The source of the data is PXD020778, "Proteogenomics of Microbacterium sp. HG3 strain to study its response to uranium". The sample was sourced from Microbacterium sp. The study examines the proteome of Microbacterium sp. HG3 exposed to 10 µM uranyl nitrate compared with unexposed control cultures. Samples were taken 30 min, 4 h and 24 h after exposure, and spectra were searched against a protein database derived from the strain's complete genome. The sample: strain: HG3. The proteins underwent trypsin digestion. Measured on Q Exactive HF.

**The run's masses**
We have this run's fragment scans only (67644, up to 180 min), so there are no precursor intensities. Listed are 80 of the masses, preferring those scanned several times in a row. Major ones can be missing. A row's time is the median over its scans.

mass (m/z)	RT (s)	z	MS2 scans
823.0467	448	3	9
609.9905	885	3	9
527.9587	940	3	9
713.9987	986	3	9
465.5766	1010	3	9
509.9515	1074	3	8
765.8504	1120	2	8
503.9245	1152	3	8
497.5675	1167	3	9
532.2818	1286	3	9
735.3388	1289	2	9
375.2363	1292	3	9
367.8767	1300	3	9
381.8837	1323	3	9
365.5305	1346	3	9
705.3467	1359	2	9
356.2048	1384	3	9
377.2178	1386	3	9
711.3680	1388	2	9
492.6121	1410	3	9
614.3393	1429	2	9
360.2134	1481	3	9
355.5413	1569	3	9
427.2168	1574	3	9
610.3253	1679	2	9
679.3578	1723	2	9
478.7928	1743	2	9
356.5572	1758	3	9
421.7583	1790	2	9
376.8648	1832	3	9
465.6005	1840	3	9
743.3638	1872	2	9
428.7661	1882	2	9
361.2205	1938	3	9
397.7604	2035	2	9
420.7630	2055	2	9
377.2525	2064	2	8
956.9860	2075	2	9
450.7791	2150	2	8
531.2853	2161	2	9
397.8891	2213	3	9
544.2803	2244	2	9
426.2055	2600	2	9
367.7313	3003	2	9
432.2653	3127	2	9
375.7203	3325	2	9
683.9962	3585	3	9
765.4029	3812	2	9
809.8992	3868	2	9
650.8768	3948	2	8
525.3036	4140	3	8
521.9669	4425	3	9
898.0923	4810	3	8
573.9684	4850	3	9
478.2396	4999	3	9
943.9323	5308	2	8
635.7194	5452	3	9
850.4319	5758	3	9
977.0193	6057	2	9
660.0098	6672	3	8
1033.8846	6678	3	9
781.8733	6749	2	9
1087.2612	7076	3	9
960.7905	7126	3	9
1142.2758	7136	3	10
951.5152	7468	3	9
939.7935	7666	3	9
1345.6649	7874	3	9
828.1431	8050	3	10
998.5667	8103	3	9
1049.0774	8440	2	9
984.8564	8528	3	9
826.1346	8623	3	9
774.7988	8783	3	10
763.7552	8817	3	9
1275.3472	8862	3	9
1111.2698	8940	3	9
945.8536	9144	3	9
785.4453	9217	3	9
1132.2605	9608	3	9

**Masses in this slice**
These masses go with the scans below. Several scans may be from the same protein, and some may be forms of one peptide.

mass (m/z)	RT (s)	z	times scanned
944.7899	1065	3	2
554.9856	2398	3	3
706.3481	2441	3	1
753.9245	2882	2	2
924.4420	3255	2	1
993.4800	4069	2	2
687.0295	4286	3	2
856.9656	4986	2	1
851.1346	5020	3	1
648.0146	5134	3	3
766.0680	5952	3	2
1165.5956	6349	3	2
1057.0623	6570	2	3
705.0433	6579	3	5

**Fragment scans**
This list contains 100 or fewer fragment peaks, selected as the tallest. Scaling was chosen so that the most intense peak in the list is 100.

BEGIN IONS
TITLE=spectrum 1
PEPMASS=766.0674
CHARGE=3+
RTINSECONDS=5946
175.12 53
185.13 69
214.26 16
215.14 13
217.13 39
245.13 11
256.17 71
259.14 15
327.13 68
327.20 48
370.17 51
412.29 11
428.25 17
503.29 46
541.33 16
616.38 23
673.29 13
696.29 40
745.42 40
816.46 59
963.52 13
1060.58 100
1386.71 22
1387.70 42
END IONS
Putative peptide: ALAALTPSGQPNDPFAELSQLR - 0.99
Source protein: Uncharacterized protein (NMQ05_11275, A0ACD4B225, Microbacterium maritypicum)
What each peak is: {"y1": 175.12, "y4": 503.29, "y5": 616.38, "y6": 745.42, "y7": 816.46, "y8": 963.52, "y9": 1060.58, "y12": 1386.71, "b2": 185.13, "b3": 256.17, "b4": 327.20, "b6": 541.33, "int. LT": 215.14, "int. PF-CO": 217.13, "int. PF": 245.13, "int. PND": 327.13, "int. PSGQ": 370.17}

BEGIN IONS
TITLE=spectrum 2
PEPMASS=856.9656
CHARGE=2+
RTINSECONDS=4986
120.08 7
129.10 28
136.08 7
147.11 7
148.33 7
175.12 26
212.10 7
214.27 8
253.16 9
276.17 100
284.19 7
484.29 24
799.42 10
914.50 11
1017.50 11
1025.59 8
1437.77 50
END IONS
Putative peptide: LRVDLSDLLPAEDTR - 0.90
Source protein: Uncharacterized protein (NMQ05_11275, A0ACD4B225, Microbacterium maritypicum)
What each peak is: {"y1": 175.12, "y2": 276.17, "y8": 914.50, "b4": 484.29, "b7": 799.42, "b9": 1025.59, "b13": 1437.77, "b2-NH3": 253.16}

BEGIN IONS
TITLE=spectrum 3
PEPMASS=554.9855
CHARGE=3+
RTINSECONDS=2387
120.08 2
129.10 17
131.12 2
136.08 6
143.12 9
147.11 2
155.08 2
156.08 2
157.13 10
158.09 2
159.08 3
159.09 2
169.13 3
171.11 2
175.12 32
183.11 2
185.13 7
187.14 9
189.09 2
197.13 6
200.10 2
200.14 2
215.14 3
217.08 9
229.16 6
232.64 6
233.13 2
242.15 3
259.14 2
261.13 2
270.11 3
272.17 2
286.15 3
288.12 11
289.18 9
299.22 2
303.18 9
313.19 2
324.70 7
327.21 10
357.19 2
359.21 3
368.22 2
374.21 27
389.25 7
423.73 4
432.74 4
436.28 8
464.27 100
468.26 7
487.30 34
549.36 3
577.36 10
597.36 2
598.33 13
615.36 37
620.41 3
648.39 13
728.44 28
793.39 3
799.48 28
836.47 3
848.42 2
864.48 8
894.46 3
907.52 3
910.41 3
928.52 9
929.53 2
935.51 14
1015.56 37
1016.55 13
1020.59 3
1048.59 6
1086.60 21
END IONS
Putative peptide: RVAHLASEALQLAQR - 0.99
Source protein: Uncharacterized protein (NMQ05_11275, A0ACD4B225, Microbacterium maritypicum)
What each peak is: {"y1": 175.12, "y2": 303.18, "y3": 374.21, "y4": 487.30, "y5": 615.36, "y6": 728.44, "y7": 799.48, "y8": 928.52, "y9": 1015.56, "y10": 1086.60, "b3": 327.21, "b4": 464.27, "b4++": 232.64, "b5": 577.36, "b5++": 289.18, "b6": 648.39, "b6++": 324.70, "b7++": 368.22, "b8": 864.48, "b8++": 432.74, "b9": 935.51, "b9++": 468.26, "b10": 1048.59, "y1-NH3": 158.09, "y2-NH3": 286.15, "y3-NH3": 357.19, "y5-NH3": 598.33, "b2-NH3++": 120.08, "b7-H2O++": 359.21, "b8-H2O++": 423.73, "a3": 299.22, "a4": 436.28, "a5": 549.36, "a9": 907.52, "int. VA-CO": 143.12, "int. LA-CO": 157.13, "int. AS": 159.08, "int. VA": 171.11, "int. LA": 185.13, "int. SE-CO": 189.09, "int. AQ": 200.10, "int. SE": 217.08, "int. LQ": 242.15, "int. ASE-H2O": 270.11, "int. ASE": 288.12, "int. ALQ": 313.19}

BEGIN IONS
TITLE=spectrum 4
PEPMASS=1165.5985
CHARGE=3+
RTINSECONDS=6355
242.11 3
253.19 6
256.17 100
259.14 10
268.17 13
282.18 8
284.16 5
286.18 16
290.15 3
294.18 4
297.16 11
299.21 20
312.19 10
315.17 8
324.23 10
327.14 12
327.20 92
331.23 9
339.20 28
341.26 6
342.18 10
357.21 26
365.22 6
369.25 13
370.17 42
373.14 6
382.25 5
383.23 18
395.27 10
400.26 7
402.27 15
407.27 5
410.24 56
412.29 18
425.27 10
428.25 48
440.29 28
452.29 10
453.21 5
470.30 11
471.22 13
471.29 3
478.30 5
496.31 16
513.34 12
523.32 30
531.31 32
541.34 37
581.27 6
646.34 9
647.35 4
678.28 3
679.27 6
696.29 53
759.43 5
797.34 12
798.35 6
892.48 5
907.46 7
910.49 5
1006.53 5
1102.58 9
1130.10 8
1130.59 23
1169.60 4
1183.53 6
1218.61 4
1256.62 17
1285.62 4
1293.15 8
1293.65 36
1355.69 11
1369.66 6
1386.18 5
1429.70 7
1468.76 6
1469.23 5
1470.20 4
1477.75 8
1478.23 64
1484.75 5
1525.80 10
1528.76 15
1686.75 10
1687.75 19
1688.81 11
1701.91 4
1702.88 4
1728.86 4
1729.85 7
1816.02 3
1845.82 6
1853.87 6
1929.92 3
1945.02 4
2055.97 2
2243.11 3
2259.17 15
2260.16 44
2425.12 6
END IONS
Relative to scan 1, the neutral mass is about 1198.59 Da heavier. The peaks in common include that scan's b3, b4 and b6. Moved by the same mass: that scan's y9 to 2259.17 (y21 here).
Putative peptide: ALAALTPSGQPNDPFAELSQLRDANSALDEAIAK - 0.90
Source protein: Uncharacterized protein (NMQ05_11275, A0ACD4B225, Microbacterium maritypicum)
What each peak is: {"y3": 331.23, "y4": 402.27, "y5": 531.31, "y6": 646.34, "y7": 759.43, "y11": 1102.58, "y21": 2259.17, "y21++": 1130.10, "y24++": 1293.15, "b3": 256.17, "b4": 327.20, "b5": 440.29, "b6": 541.34, "b10": 910.49, "y13-H2O": 1355.69, "y14-H2O": 1468.76, "y28-NH3++": 1469.23, "b6-H2O": 523.32, "b10-H2O": 892.48, "b13-H2O": 1218.61, "b22-H2O": 2260.16, "b22-H2O++": 1130.59, "a4": 299.21, "a5": 412.29, "int. PSG": 242.11, "int. ALT-H2O": 268.17, "int. ALT": 286.18, "int. LTP-H2O": 294.18, "int. LTP": 312.19, "int. AALT": 357.21, "int. LAAL": 369.25, "int. PSGQ": 370.17, "int. ALTP": 383.23, "int. PSGQPN": 581.27}

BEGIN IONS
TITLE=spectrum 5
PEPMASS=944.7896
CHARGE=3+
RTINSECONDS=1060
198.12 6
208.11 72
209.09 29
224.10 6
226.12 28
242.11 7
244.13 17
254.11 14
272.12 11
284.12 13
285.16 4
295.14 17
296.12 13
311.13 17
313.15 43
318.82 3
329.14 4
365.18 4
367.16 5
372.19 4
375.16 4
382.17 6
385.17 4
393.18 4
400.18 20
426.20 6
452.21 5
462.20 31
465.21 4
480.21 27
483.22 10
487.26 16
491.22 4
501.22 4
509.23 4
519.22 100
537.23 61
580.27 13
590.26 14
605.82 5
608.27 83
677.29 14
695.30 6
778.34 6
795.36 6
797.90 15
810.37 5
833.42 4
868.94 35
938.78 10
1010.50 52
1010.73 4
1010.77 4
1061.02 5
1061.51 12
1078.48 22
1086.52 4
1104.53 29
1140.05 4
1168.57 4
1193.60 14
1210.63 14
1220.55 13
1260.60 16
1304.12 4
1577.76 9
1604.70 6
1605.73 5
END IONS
Putative peptide: QPSPSGASTPADAAPASEPASAGSPRPQSR - 0.90
What each peak is: {"y4": 487.26, "y12": 1210.63, "y12++": 605.82, "y16++": 797.90, "y17++": 833.42, "y18++": 868.94, "y21++": 1010.50, "y22++": 1061.02, "y23++": 1104.53, "y24++": 1140.05, "y25++": 1168.57, "y27++": 1260.60, "y28++": 1304.12, "b2": 226.12, "b3": 313.15, "y12-NH3": 1193.60, "y16-NH3": 1577.76, "b2-H2O": 208.11, "b2-NH3": 209.09, "b3-H2O": 295.14, "b3-NH3": 296.12, "b4-NH3": 393.18, "b5-NH3": 480.21, "b6-NH3": 537.23, "b7-NH3": 608.27, "b8-NH3": 695.30, "b9-H2O": 795.36, "b12-H2O": 1078.48, "b14-H2O": 1220.55, "b18-H2O": 1604.70, "b18-NH3": 1605.73, "a2": 198.12, "a3": 285.16, "p-H2O+++": 938.78, "int. PSG-H2O": 224.10, "int. PSG": 242.11, "int. SPS-H2O": 254.11, "int. SPS": 272.12, "int. PAD": 284.12, "int. SPSG": 329.14, "int. TPAD": 385.17, "int. PSGAS": 400.18, "int. PSPSG": 426.20}

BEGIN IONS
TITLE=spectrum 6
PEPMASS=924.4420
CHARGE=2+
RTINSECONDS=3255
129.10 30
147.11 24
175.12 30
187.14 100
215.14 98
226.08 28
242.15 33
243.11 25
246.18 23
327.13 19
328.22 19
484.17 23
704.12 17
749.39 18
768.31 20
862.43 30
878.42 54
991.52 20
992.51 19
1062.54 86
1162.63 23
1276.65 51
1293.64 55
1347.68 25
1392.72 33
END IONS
Putative peptide: QNEEAN(+0.98)VALETATEATR - 0.85; alternatively another sequence or form - 0.15
Source protein: Uncharacterized protein (NMQ05_11275, A0ACD4B225, Microbacterium maritypicum)
What each peak is: {"y1": 175.12, "y7": 749.39, "y8": 878.42, "y9": 991.52, "y10": 1062.54, "y12": 1276.65, "y13": 1347.68, "b2": 243.11, "b2-NH3": 226.08, "b4-NH3": 484.17, "b7-H2O": 768.31}

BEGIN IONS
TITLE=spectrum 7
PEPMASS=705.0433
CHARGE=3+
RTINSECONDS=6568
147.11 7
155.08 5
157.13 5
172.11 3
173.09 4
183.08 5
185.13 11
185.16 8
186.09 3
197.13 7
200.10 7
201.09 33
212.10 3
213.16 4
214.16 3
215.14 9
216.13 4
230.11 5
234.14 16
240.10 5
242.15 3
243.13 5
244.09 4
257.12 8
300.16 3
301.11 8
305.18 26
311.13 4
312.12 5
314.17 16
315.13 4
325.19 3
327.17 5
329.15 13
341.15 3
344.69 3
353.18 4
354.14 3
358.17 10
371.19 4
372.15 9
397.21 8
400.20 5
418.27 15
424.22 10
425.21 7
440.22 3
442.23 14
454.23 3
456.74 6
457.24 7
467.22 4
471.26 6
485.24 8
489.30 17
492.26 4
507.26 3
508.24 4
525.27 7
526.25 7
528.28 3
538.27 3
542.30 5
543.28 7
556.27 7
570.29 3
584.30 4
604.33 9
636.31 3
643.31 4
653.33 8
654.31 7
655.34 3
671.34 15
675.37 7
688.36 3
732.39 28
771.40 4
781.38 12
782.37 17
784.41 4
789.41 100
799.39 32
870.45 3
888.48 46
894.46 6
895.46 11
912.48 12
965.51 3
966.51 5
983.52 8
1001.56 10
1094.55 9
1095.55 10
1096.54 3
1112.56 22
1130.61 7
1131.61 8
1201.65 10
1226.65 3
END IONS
Putative peptide: QAEITQQIAEIVGGADALASK - 0.99
What each peak is: {"y1": 147.11, "y2": 234.14, "y3": 305.18, "y4": 418.27, "y5": 489.30, "y6": 604.33, "y7": 675.37, "y8": 732.39, "y9": 789.41, "y10": 888.48, "y11": 1001.56, "y12": 1130.61, "y13": 1201.65, "b2": 200.10, "b3": 329.15, "b4": 442.23, "b5": 543.28, "b6": 671.34, "b7": 799.39, "b8": 912.48, "b9": 983.52, "b10": 1112.56, "y2-H2O": 216.13, "y9-H2O": 771.40, "b2-NH3": 183.08, "b3-H2O": 311.13, "b3-NH3": 312.12, "b4-H2O": 424.22, "b4-NH3": 425.21, "b5-H2O": 525.27, "b5-NH3": 526.25, "b6-H2O": 653.33, "b6-NH3": 654.31, "b7-H2O": 781.38, "b7-NH3": 782.37, "b8-H2O": 894.46, "b8-NH3": 895.46, "b9-H2O": 965.51, "b10-H2O": 1094.55, "a2": 172.11, "int. IA-CO": 157.13, "int. AE-CO": 173.09, "int. IA": 185.13, "int. IV-CO": 185.16, "int. GGA": 186.09, "int. IT-H2O": 197.13, "int. AE": 201.09, "int. TQ-H2O": 212.10, "int. IV": 213.16, "int. QI-CO": 214.16, "int. IT": 215.14, "int. TQ": 230.11, "int. QI": 242.15, "int. EI": 243.13, "int. GAD": 244.09, "int. QQ": 257.12, "int. DAL": 300.16, "int. GGAD": 301.11, "int. AEI": 314.17, "int. GADA": 315.13, "int. TQQ": 358.17, "int. ADAL": 371.19, "b10-H2O iso1": 1095.55, "y12 iso1": 1131.61}

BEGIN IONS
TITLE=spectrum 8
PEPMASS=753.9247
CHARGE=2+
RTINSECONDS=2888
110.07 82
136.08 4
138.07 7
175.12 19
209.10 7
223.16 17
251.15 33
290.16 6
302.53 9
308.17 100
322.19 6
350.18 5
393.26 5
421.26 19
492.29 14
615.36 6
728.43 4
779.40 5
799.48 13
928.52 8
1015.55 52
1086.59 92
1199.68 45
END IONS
Compared with scan 3, this peptide measures about 156.10 Da lighter. Recurring here: that scan's y1, y5, y7, y8, y9 and y10. Moved by the same mass: that scan's b4 to 308.17 (b3 here), b5 to 421.26 (b4 here), b6 to 492.29 (b5 here), b9 to 779.40 (b8 here).
Putative peptide: VAHLASEALQLAQR - 0.99
Source protein: Uncharacterized protein (NMQ05_11275, A0ACD4B225, Microbacterium maritypicum)
What each peak is: {"y1": 175.12, "y5": 615.36, "y7": 799.48, "y8": 928.52, "y9": 1015.55, "y10": 1086.59, "y11": 1199.68, "b3": 308.17, "b4": 421.26, "b5": 492.29, "b8": 779.40, "b3-H2O": 290.16, "a4": 393.26, "int. AH": 209.10, "int. HL-CO": 223.16, "int. HL": 251.15, "int. AHL": 322.19, "imm H": 110.07}

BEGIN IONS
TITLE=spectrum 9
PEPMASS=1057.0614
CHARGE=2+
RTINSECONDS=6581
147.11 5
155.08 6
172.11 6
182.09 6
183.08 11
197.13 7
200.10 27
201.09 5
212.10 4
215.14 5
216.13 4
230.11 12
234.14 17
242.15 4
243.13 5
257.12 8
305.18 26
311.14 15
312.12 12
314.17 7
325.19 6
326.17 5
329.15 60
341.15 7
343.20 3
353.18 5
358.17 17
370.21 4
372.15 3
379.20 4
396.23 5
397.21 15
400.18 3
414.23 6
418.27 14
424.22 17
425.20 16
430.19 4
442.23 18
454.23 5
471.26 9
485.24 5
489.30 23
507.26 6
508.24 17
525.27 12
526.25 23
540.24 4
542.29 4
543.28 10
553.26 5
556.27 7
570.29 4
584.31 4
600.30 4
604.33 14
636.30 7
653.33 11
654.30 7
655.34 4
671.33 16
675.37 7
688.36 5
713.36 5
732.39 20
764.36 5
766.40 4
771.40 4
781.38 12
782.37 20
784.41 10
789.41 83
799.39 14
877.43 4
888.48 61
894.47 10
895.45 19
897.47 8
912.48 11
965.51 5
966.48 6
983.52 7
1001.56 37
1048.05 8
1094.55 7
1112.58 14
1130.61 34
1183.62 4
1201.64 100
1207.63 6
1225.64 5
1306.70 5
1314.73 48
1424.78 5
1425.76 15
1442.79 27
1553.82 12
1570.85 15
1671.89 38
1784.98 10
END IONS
The same neutral mass as scan 7, in a different charge state and at about the same time. The peaks in common include scan 7's y6, y7, y8, y9, y10, y11, y12 and y13.
Putative peptide: QAEITQQIAEIVGGADALASK - 0.99
What each peak is: {"y1": 147.11, "y2": 234.14, "y3": 305.18, "y4": 418.27, "y5": 489.30, "y6": 604.33, "y7": 675.37, "y8": 732.39, "y9": 789.41, "y10": 888.48, "y11": 1001.56, "y12": 1130.61, "y13": 1201.64, "y14": 1314.73, "y15": 1442.79, "y16": 1570.85, "y17": 1671.89, "y18": 1784.98, "b2": 200.10, "b3": 329.15, "b4": 442.23, "b5": 543.28, "b6": 671.33, "b7": 799.39, "b8": 912.48, "b9": 983.52, "b11": 1225.64, "y2-H2O": 216.13, "y9-H2O": 771.40, "y13-H2O": 1183.62, "y15-H2O": 1424.78, "y15-NH3": 1425.76, "y16-NH3": 1553.82, "b2-H2O": 182.09, "b2-NH3": 183.08, "b3-H2O": 311.14, "b3-NH3": 312.12, "b4-H2O": 424.22, "b4-NH3": 425.20, "b5-H2O": 525.27, "b5-NH3": 526.25, "b6-H2O": 653.33, "b7-H2O": 781.38, "b7-NH3": 782.37, "b8-H2O": 894.47, "b8-NH3": 895.45, "b9-H2O": 965.51, "b9-NH3": 966.48, "b10-H2O": 1094.55, "b11-H2O": 1207.63, "b12-H2O": 1306.70, "a2": 172.11, "a4": 414.23, "p-H2O++": 1048.05, "int. IT-H2O": 197.13, "int. AE": 201.09, "int. TQ-H2O": 212.10, "int. IT": 215.14, "int. TQ": 230.11, "int. QI": 242.15, "int. EI": 243.13, "int. QQ": 257.12, "int. AEI": 314.17, "int. ITQ-H2O": 325.19, "int. ITQ": 343.20, "int. TQQ": 358.17, "int. QQI": 370.21, "int. ITQQ": 471.26}

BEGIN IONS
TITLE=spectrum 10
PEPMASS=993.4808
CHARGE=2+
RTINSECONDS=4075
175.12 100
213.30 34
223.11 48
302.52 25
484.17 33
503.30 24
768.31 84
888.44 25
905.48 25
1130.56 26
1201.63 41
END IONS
Putative peptide: (-17.03)-QNEEANVALETATEATRR - 0.90
Source protein: Uncharacterized protein (NMQ05_11275, A0ACD4B225, Microbacterium maritypicum)
What each peak is: {"y1": 175.12, "y4": 503.30, "y8": 905.48, "b4": 484.17, "b7": 768.31, "y11-NH3": 1201.63}

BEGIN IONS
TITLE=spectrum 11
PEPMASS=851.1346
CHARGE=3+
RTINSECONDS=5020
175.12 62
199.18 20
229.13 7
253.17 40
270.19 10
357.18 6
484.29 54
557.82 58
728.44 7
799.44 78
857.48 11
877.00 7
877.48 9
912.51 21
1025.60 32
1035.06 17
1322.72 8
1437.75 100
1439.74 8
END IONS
Relative to scan 2, this peptide measures about 838.47 Da heavier. The peaks in common include scan 2's b4, b7, b9, b13 and y1.
Putative peptide: LRVDLSDLLPAEDTREAALVQAR - 0.90
Source protein: Uncharacterized protein (NMQ05_11275, A0ACD4B225, Microbacterium maritypicum)
What each peak is: {"y1": 175.12, "y7": 728.44, "y8": 857.48, "y10++": 557.82, "y16++": 877.00, "b2": 270.19, "b4": 484.29, "b7": 799.44, "b8": 912.51, "b9": 1025.60, "b12": 1322.72, "b13": 1437.75, "y2-NH3": 229.13, "y3-NH3": 357.18, "b2-NH3": 253.17}

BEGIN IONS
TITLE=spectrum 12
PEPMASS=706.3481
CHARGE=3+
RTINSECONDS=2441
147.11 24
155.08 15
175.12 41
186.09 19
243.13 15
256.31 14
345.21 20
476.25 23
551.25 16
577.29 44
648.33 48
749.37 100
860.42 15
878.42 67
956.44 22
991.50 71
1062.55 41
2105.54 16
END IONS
Relative to scan 6, the neutral mass is about 269.15 Da heavier. Recurring here: scan 6's y1, y8, y9 and y10.
Putative peptide: AAKQNEEANVALETATEATR - 0.90
Source protein: Uncharacterized protein (NMQ05_11275, A0ACD4B225, Microbacterium maritypicum)
What each peak is: {"y1": 175.12, "y4": 476.25, "y5": 577.29, "y6": 648.33, "y7": 749.37, "y8": 878.42, "y9": 991.50, "y10": 1062.55, "b9": 956.44, "y8-H2O": 860.42, "int. AN": 186.09, "int. LE": 243.13}

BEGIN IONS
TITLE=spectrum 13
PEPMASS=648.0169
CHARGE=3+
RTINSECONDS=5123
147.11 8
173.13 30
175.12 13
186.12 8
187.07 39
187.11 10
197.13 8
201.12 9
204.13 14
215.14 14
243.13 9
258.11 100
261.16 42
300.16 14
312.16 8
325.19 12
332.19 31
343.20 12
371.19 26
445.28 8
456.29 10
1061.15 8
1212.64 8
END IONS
Putative peptide: AGELVDDAVERGATLLAGGK - 0.90
What each peak is: {"y1": 147.11, "y2": 204.13, "y3": 261.16, "y4": 332.19, "y5": 445.28, "b3": 258.11, "b4": 371.19, "y2-H2O": 186.12, "y2-NH3": 187.11, "a4": 343.20, "int. GE": 187.07, "int. TL-H2O": 197.13, "int. TL": 215.14, "int. EL": 243.13, "int. GEL": 300.16}

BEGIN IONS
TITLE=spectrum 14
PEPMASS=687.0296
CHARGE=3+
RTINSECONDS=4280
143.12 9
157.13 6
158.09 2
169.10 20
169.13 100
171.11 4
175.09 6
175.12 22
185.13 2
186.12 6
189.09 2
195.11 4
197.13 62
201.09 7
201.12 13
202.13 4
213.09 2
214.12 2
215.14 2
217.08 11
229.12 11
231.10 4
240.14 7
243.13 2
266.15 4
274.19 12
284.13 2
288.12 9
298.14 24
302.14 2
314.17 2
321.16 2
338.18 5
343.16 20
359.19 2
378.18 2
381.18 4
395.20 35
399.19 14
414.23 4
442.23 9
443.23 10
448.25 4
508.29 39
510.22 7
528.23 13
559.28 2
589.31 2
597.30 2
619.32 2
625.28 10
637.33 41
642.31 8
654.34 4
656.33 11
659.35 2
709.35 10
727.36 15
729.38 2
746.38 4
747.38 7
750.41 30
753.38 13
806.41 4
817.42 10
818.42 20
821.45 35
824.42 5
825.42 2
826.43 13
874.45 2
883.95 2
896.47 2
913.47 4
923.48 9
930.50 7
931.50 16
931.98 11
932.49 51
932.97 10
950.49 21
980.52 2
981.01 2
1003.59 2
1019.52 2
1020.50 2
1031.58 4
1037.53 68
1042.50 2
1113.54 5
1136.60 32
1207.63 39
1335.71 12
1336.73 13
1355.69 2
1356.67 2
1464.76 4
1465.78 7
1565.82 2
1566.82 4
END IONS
Putative peptide: VPPAETEKAVSEALEIGYR - 0.99
What each peak is: {"y1": 175.12, "y2": 338.18, "y3": 395.20, "y4": 508.29, "y5": 637.33, "y6": 750.41, "y7": 821.45, "y8": 950.49, "y9": 1037.53, "y10": 1136.60, "y11": 1207.63, "y13": 1464.76, "y14": 1565.82, "y17++": 931.98, "b2": 197.13, "b9": 923.48, "y1-NH3": 158.09, "y2-NH3": 321.16, "y3-NH3": 378.18, "y5-H2O": 619.32, "y8-H2O": 932.49, "y9-H2O": 1019.52, "y9-NH3": 1020.50, "y16-H2O++": 874.45, "b16-NH3++": 824.42, "a2": 169.13, "int. AV-CO": 143.12, "int. AL-CO": 157.13, "int. PA": 169.10, "int. AV": 171.11, "int. AL": 185.13, "int. SE-CO": 189.09, "int. PP": 195.11, "int. AE": 201.09, "int. ET-H2O": 213.09, "int. LE-CO": 215.14, "int. SE": 217.08, "int. ET": 231.10, "int. LE": 243.13, "int. PPA": 266.15, "int. SEA": 288.12, "int. PAE": 298.14, "int. EAL": 314.17, "int. TEK": 359.19, "int. PAET": 399.19, "int. PAETE": 528.23, "int. PPAETE": 625.28, "int. PAETEK": 656.33, "y14 iso1": 1566.82}
Likely also present: DLNVIASAAQDVR [z=2] - b2 229.12, y2 274.19, b3 343.16, b4 442.23, y6 659.35, y7 746.38, y9 930.50

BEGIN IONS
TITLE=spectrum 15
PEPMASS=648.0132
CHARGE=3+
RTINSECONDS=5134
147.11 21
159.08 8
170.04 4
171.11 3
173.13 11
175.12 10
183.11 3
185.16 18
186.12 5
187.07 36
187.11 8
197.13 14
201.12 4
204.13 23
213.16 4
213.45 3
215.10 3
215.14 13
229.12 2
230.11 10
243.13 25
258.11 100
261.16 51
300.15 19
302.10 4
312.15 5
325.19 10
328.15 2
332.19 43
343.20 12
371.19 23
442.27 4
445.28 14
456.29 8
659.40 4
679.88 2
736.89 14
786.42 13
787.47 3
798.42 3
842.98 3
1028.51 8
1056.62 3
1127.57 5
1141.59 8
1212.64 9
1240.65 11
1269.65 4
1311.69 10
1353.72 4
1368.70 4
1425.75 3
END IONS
The same precursor as scan 13 and at about the same time. The peaks in common include that scan's b3, b4, y1, y2, y3, y4 and y5.
Putative peptide: AGELVDDAVERGATLLAGGK - 0.99
What each peak is: {"y1": 147.11, "y2": 204.13, "y3": 261.16, "y4": 332.19, "y5": 445.28, "y7": 659.40, "y9": 787.47, "y15++": 736.89, "y16++": 786.42, "b3": 258.11, "b4": 371.19, "y2-H2O": 186.12, "y2-NH3": 187.11, "a3": 230.11, "a4": 343.20, "int. GE-CO": 159.08, "int. AV": 171.11, "int. LV-CO": 185.16, "int. GE": 187.07, "int. TL-H2O": 197.13, "int. VE-CO": 201.12, "int. LV": 213.16, "int. VD": 215.10, "int. TL": 215.14, "int. VE": 229.12, "int. EL": 243.13, "int. GEL": 300.15, "int. DDA": 302.10}

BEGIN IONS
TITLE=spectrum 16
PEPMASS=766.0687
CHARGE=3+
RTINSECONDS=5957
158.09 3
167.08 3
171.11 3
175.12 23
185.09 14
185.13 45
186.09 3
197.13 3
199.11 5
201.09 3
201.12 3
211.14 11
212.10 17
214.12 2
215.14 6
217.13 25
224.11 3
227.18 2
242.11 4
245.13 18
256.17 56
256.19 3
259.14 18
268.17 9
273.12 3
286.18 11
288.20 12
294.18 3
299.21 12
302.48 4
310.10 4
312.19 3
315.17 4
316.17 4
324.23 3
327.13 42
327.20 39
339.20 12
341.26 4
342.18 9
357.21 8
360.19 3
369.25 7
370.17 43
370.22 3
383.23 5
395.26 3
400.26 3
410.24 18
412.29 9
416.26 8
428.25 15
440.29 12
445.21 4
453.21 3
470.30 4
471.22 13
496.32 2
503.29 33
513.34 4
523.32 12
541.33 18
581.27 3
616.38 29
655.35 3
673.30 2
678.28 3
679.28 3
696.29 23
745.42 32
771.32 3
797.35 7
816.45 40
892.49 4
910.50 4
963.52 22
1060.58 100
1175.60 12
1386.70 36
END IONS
The same precursor as scan 1 and at about the same time. Shared peaks include scan 1's y1, y4, y5, y6, y7, y8, y9 and y12.
Putative peptide: ALAALTPSGQPNDPFAELSQLR - 0.99
Source protein: Uncharacterized protein (NMQ05_11275, A0ACD4B225, Microbacterium maritypicum)
What each peak is: {"y1": 175.12, "y2": 288.20, "y3": 416.26, "y4": 503.29, "y5": 616.38, "y6": 745.42, "y7": 816.45, "y8": 963.52, "y9": 1060.58, "y10": 1175.60, "y12": 1386.70, "b2": 185.13, "b3": 256.17, "b4": 327.20, "b5": 440.29, "b6": 541.33, "b10": 910.50, "y1-NH3": 158.09, "b6-H2O": 523.32, "b10-H2O": 892.49, "a4": 299.21, "a5": 412.29, "a6": 513.34, "int. PS-H2O": 167.08, "int. TP-CO": 171.11, "int. PS": 185.09, "int. GQ": 186.09, "int. LT-H2O": 197.13, "int. TP": 199.11, "int. AE": 201.09, "int. LS": 201.12, "int. PN": 212.10, "int. LT": 215.14, "int. PF-CO": 217.13, "int. PSG": 242.11, "int. PF": 245.13, "int. ALT-H2O": 268.17, "int. SGQ": 273.12, "int. ALT": 286.18, "int. LTP-H2O": 294.18, "int. LTP": 312.19, "int. PFA": 316.17, "int. PND": 327.13, "int. AALT": 357.21, "int. LAAL": 369.25, "int. PSGQ": 370.17, "int. ALTP": 383.23, "int. PFAE": 445.21, "int. PSGQPN": 581.27}

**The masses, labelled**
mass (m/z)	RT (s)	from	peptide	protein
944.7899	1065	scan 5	QPSPSGASTPADAAPASEPASAGSPRPQSR	-
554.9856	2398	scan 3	RVAHLASEALQLAQR	Uncharacterized protein (A0ACD4B225)
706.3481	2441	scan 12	AAKQNEEANVALETATEATR	Uncharacterized protein (A0ACD4B225)
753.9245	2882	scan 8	VAHLASEALQLAQR	Uncharacterized protein (A0ACD4B225)
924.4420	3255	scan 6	QNEEAN(+0.98)VALETATEATR	Uncharacterized protein (A0ACD4B225)
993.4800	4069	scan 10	(-17.03)-QNEEANVALETATEATRR	Uncharacterized protein (A0ACD4B225)
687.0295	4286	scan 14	VPPAETEKAVSEALEIGYR	-
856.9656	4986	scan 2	LRVDLSDLLPAEDTR	Uncharacterized protein (A0ACD4B225)
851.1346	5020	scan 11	LRVDLSDLLPAEDTREAALVQAR	Uncharacterized protein (A0ACD4B225)
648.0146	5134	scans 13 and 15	AGELVDDAVERGATLLAGGK	-
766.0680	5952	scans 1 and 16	ALAALTPSGQPNDPFAELSQLR	Uncharacterized protein (A0ACD4B225)
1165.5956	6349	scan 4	ALAALTPSGQPNDPFAELSQLRDANSALDEAIAK	Uncharacterized protein (A0ACD4B225)
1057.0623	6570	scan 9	QAEITQQIAEIVGGADALASK	-
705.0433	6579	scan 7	QAEITQQIAEIVGGADALASK	-

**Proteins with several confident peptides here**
- Scans 1, 2, 3, 4, 6, 8, 10, 11, 12 and 16: 9 peptides of Uncharacterized protein (NMQ05_11275, A0ACD4B225, Microbacterium maritypicum). These scans cover residues 192-212, 267-300 and 354-391 of its 442 residues.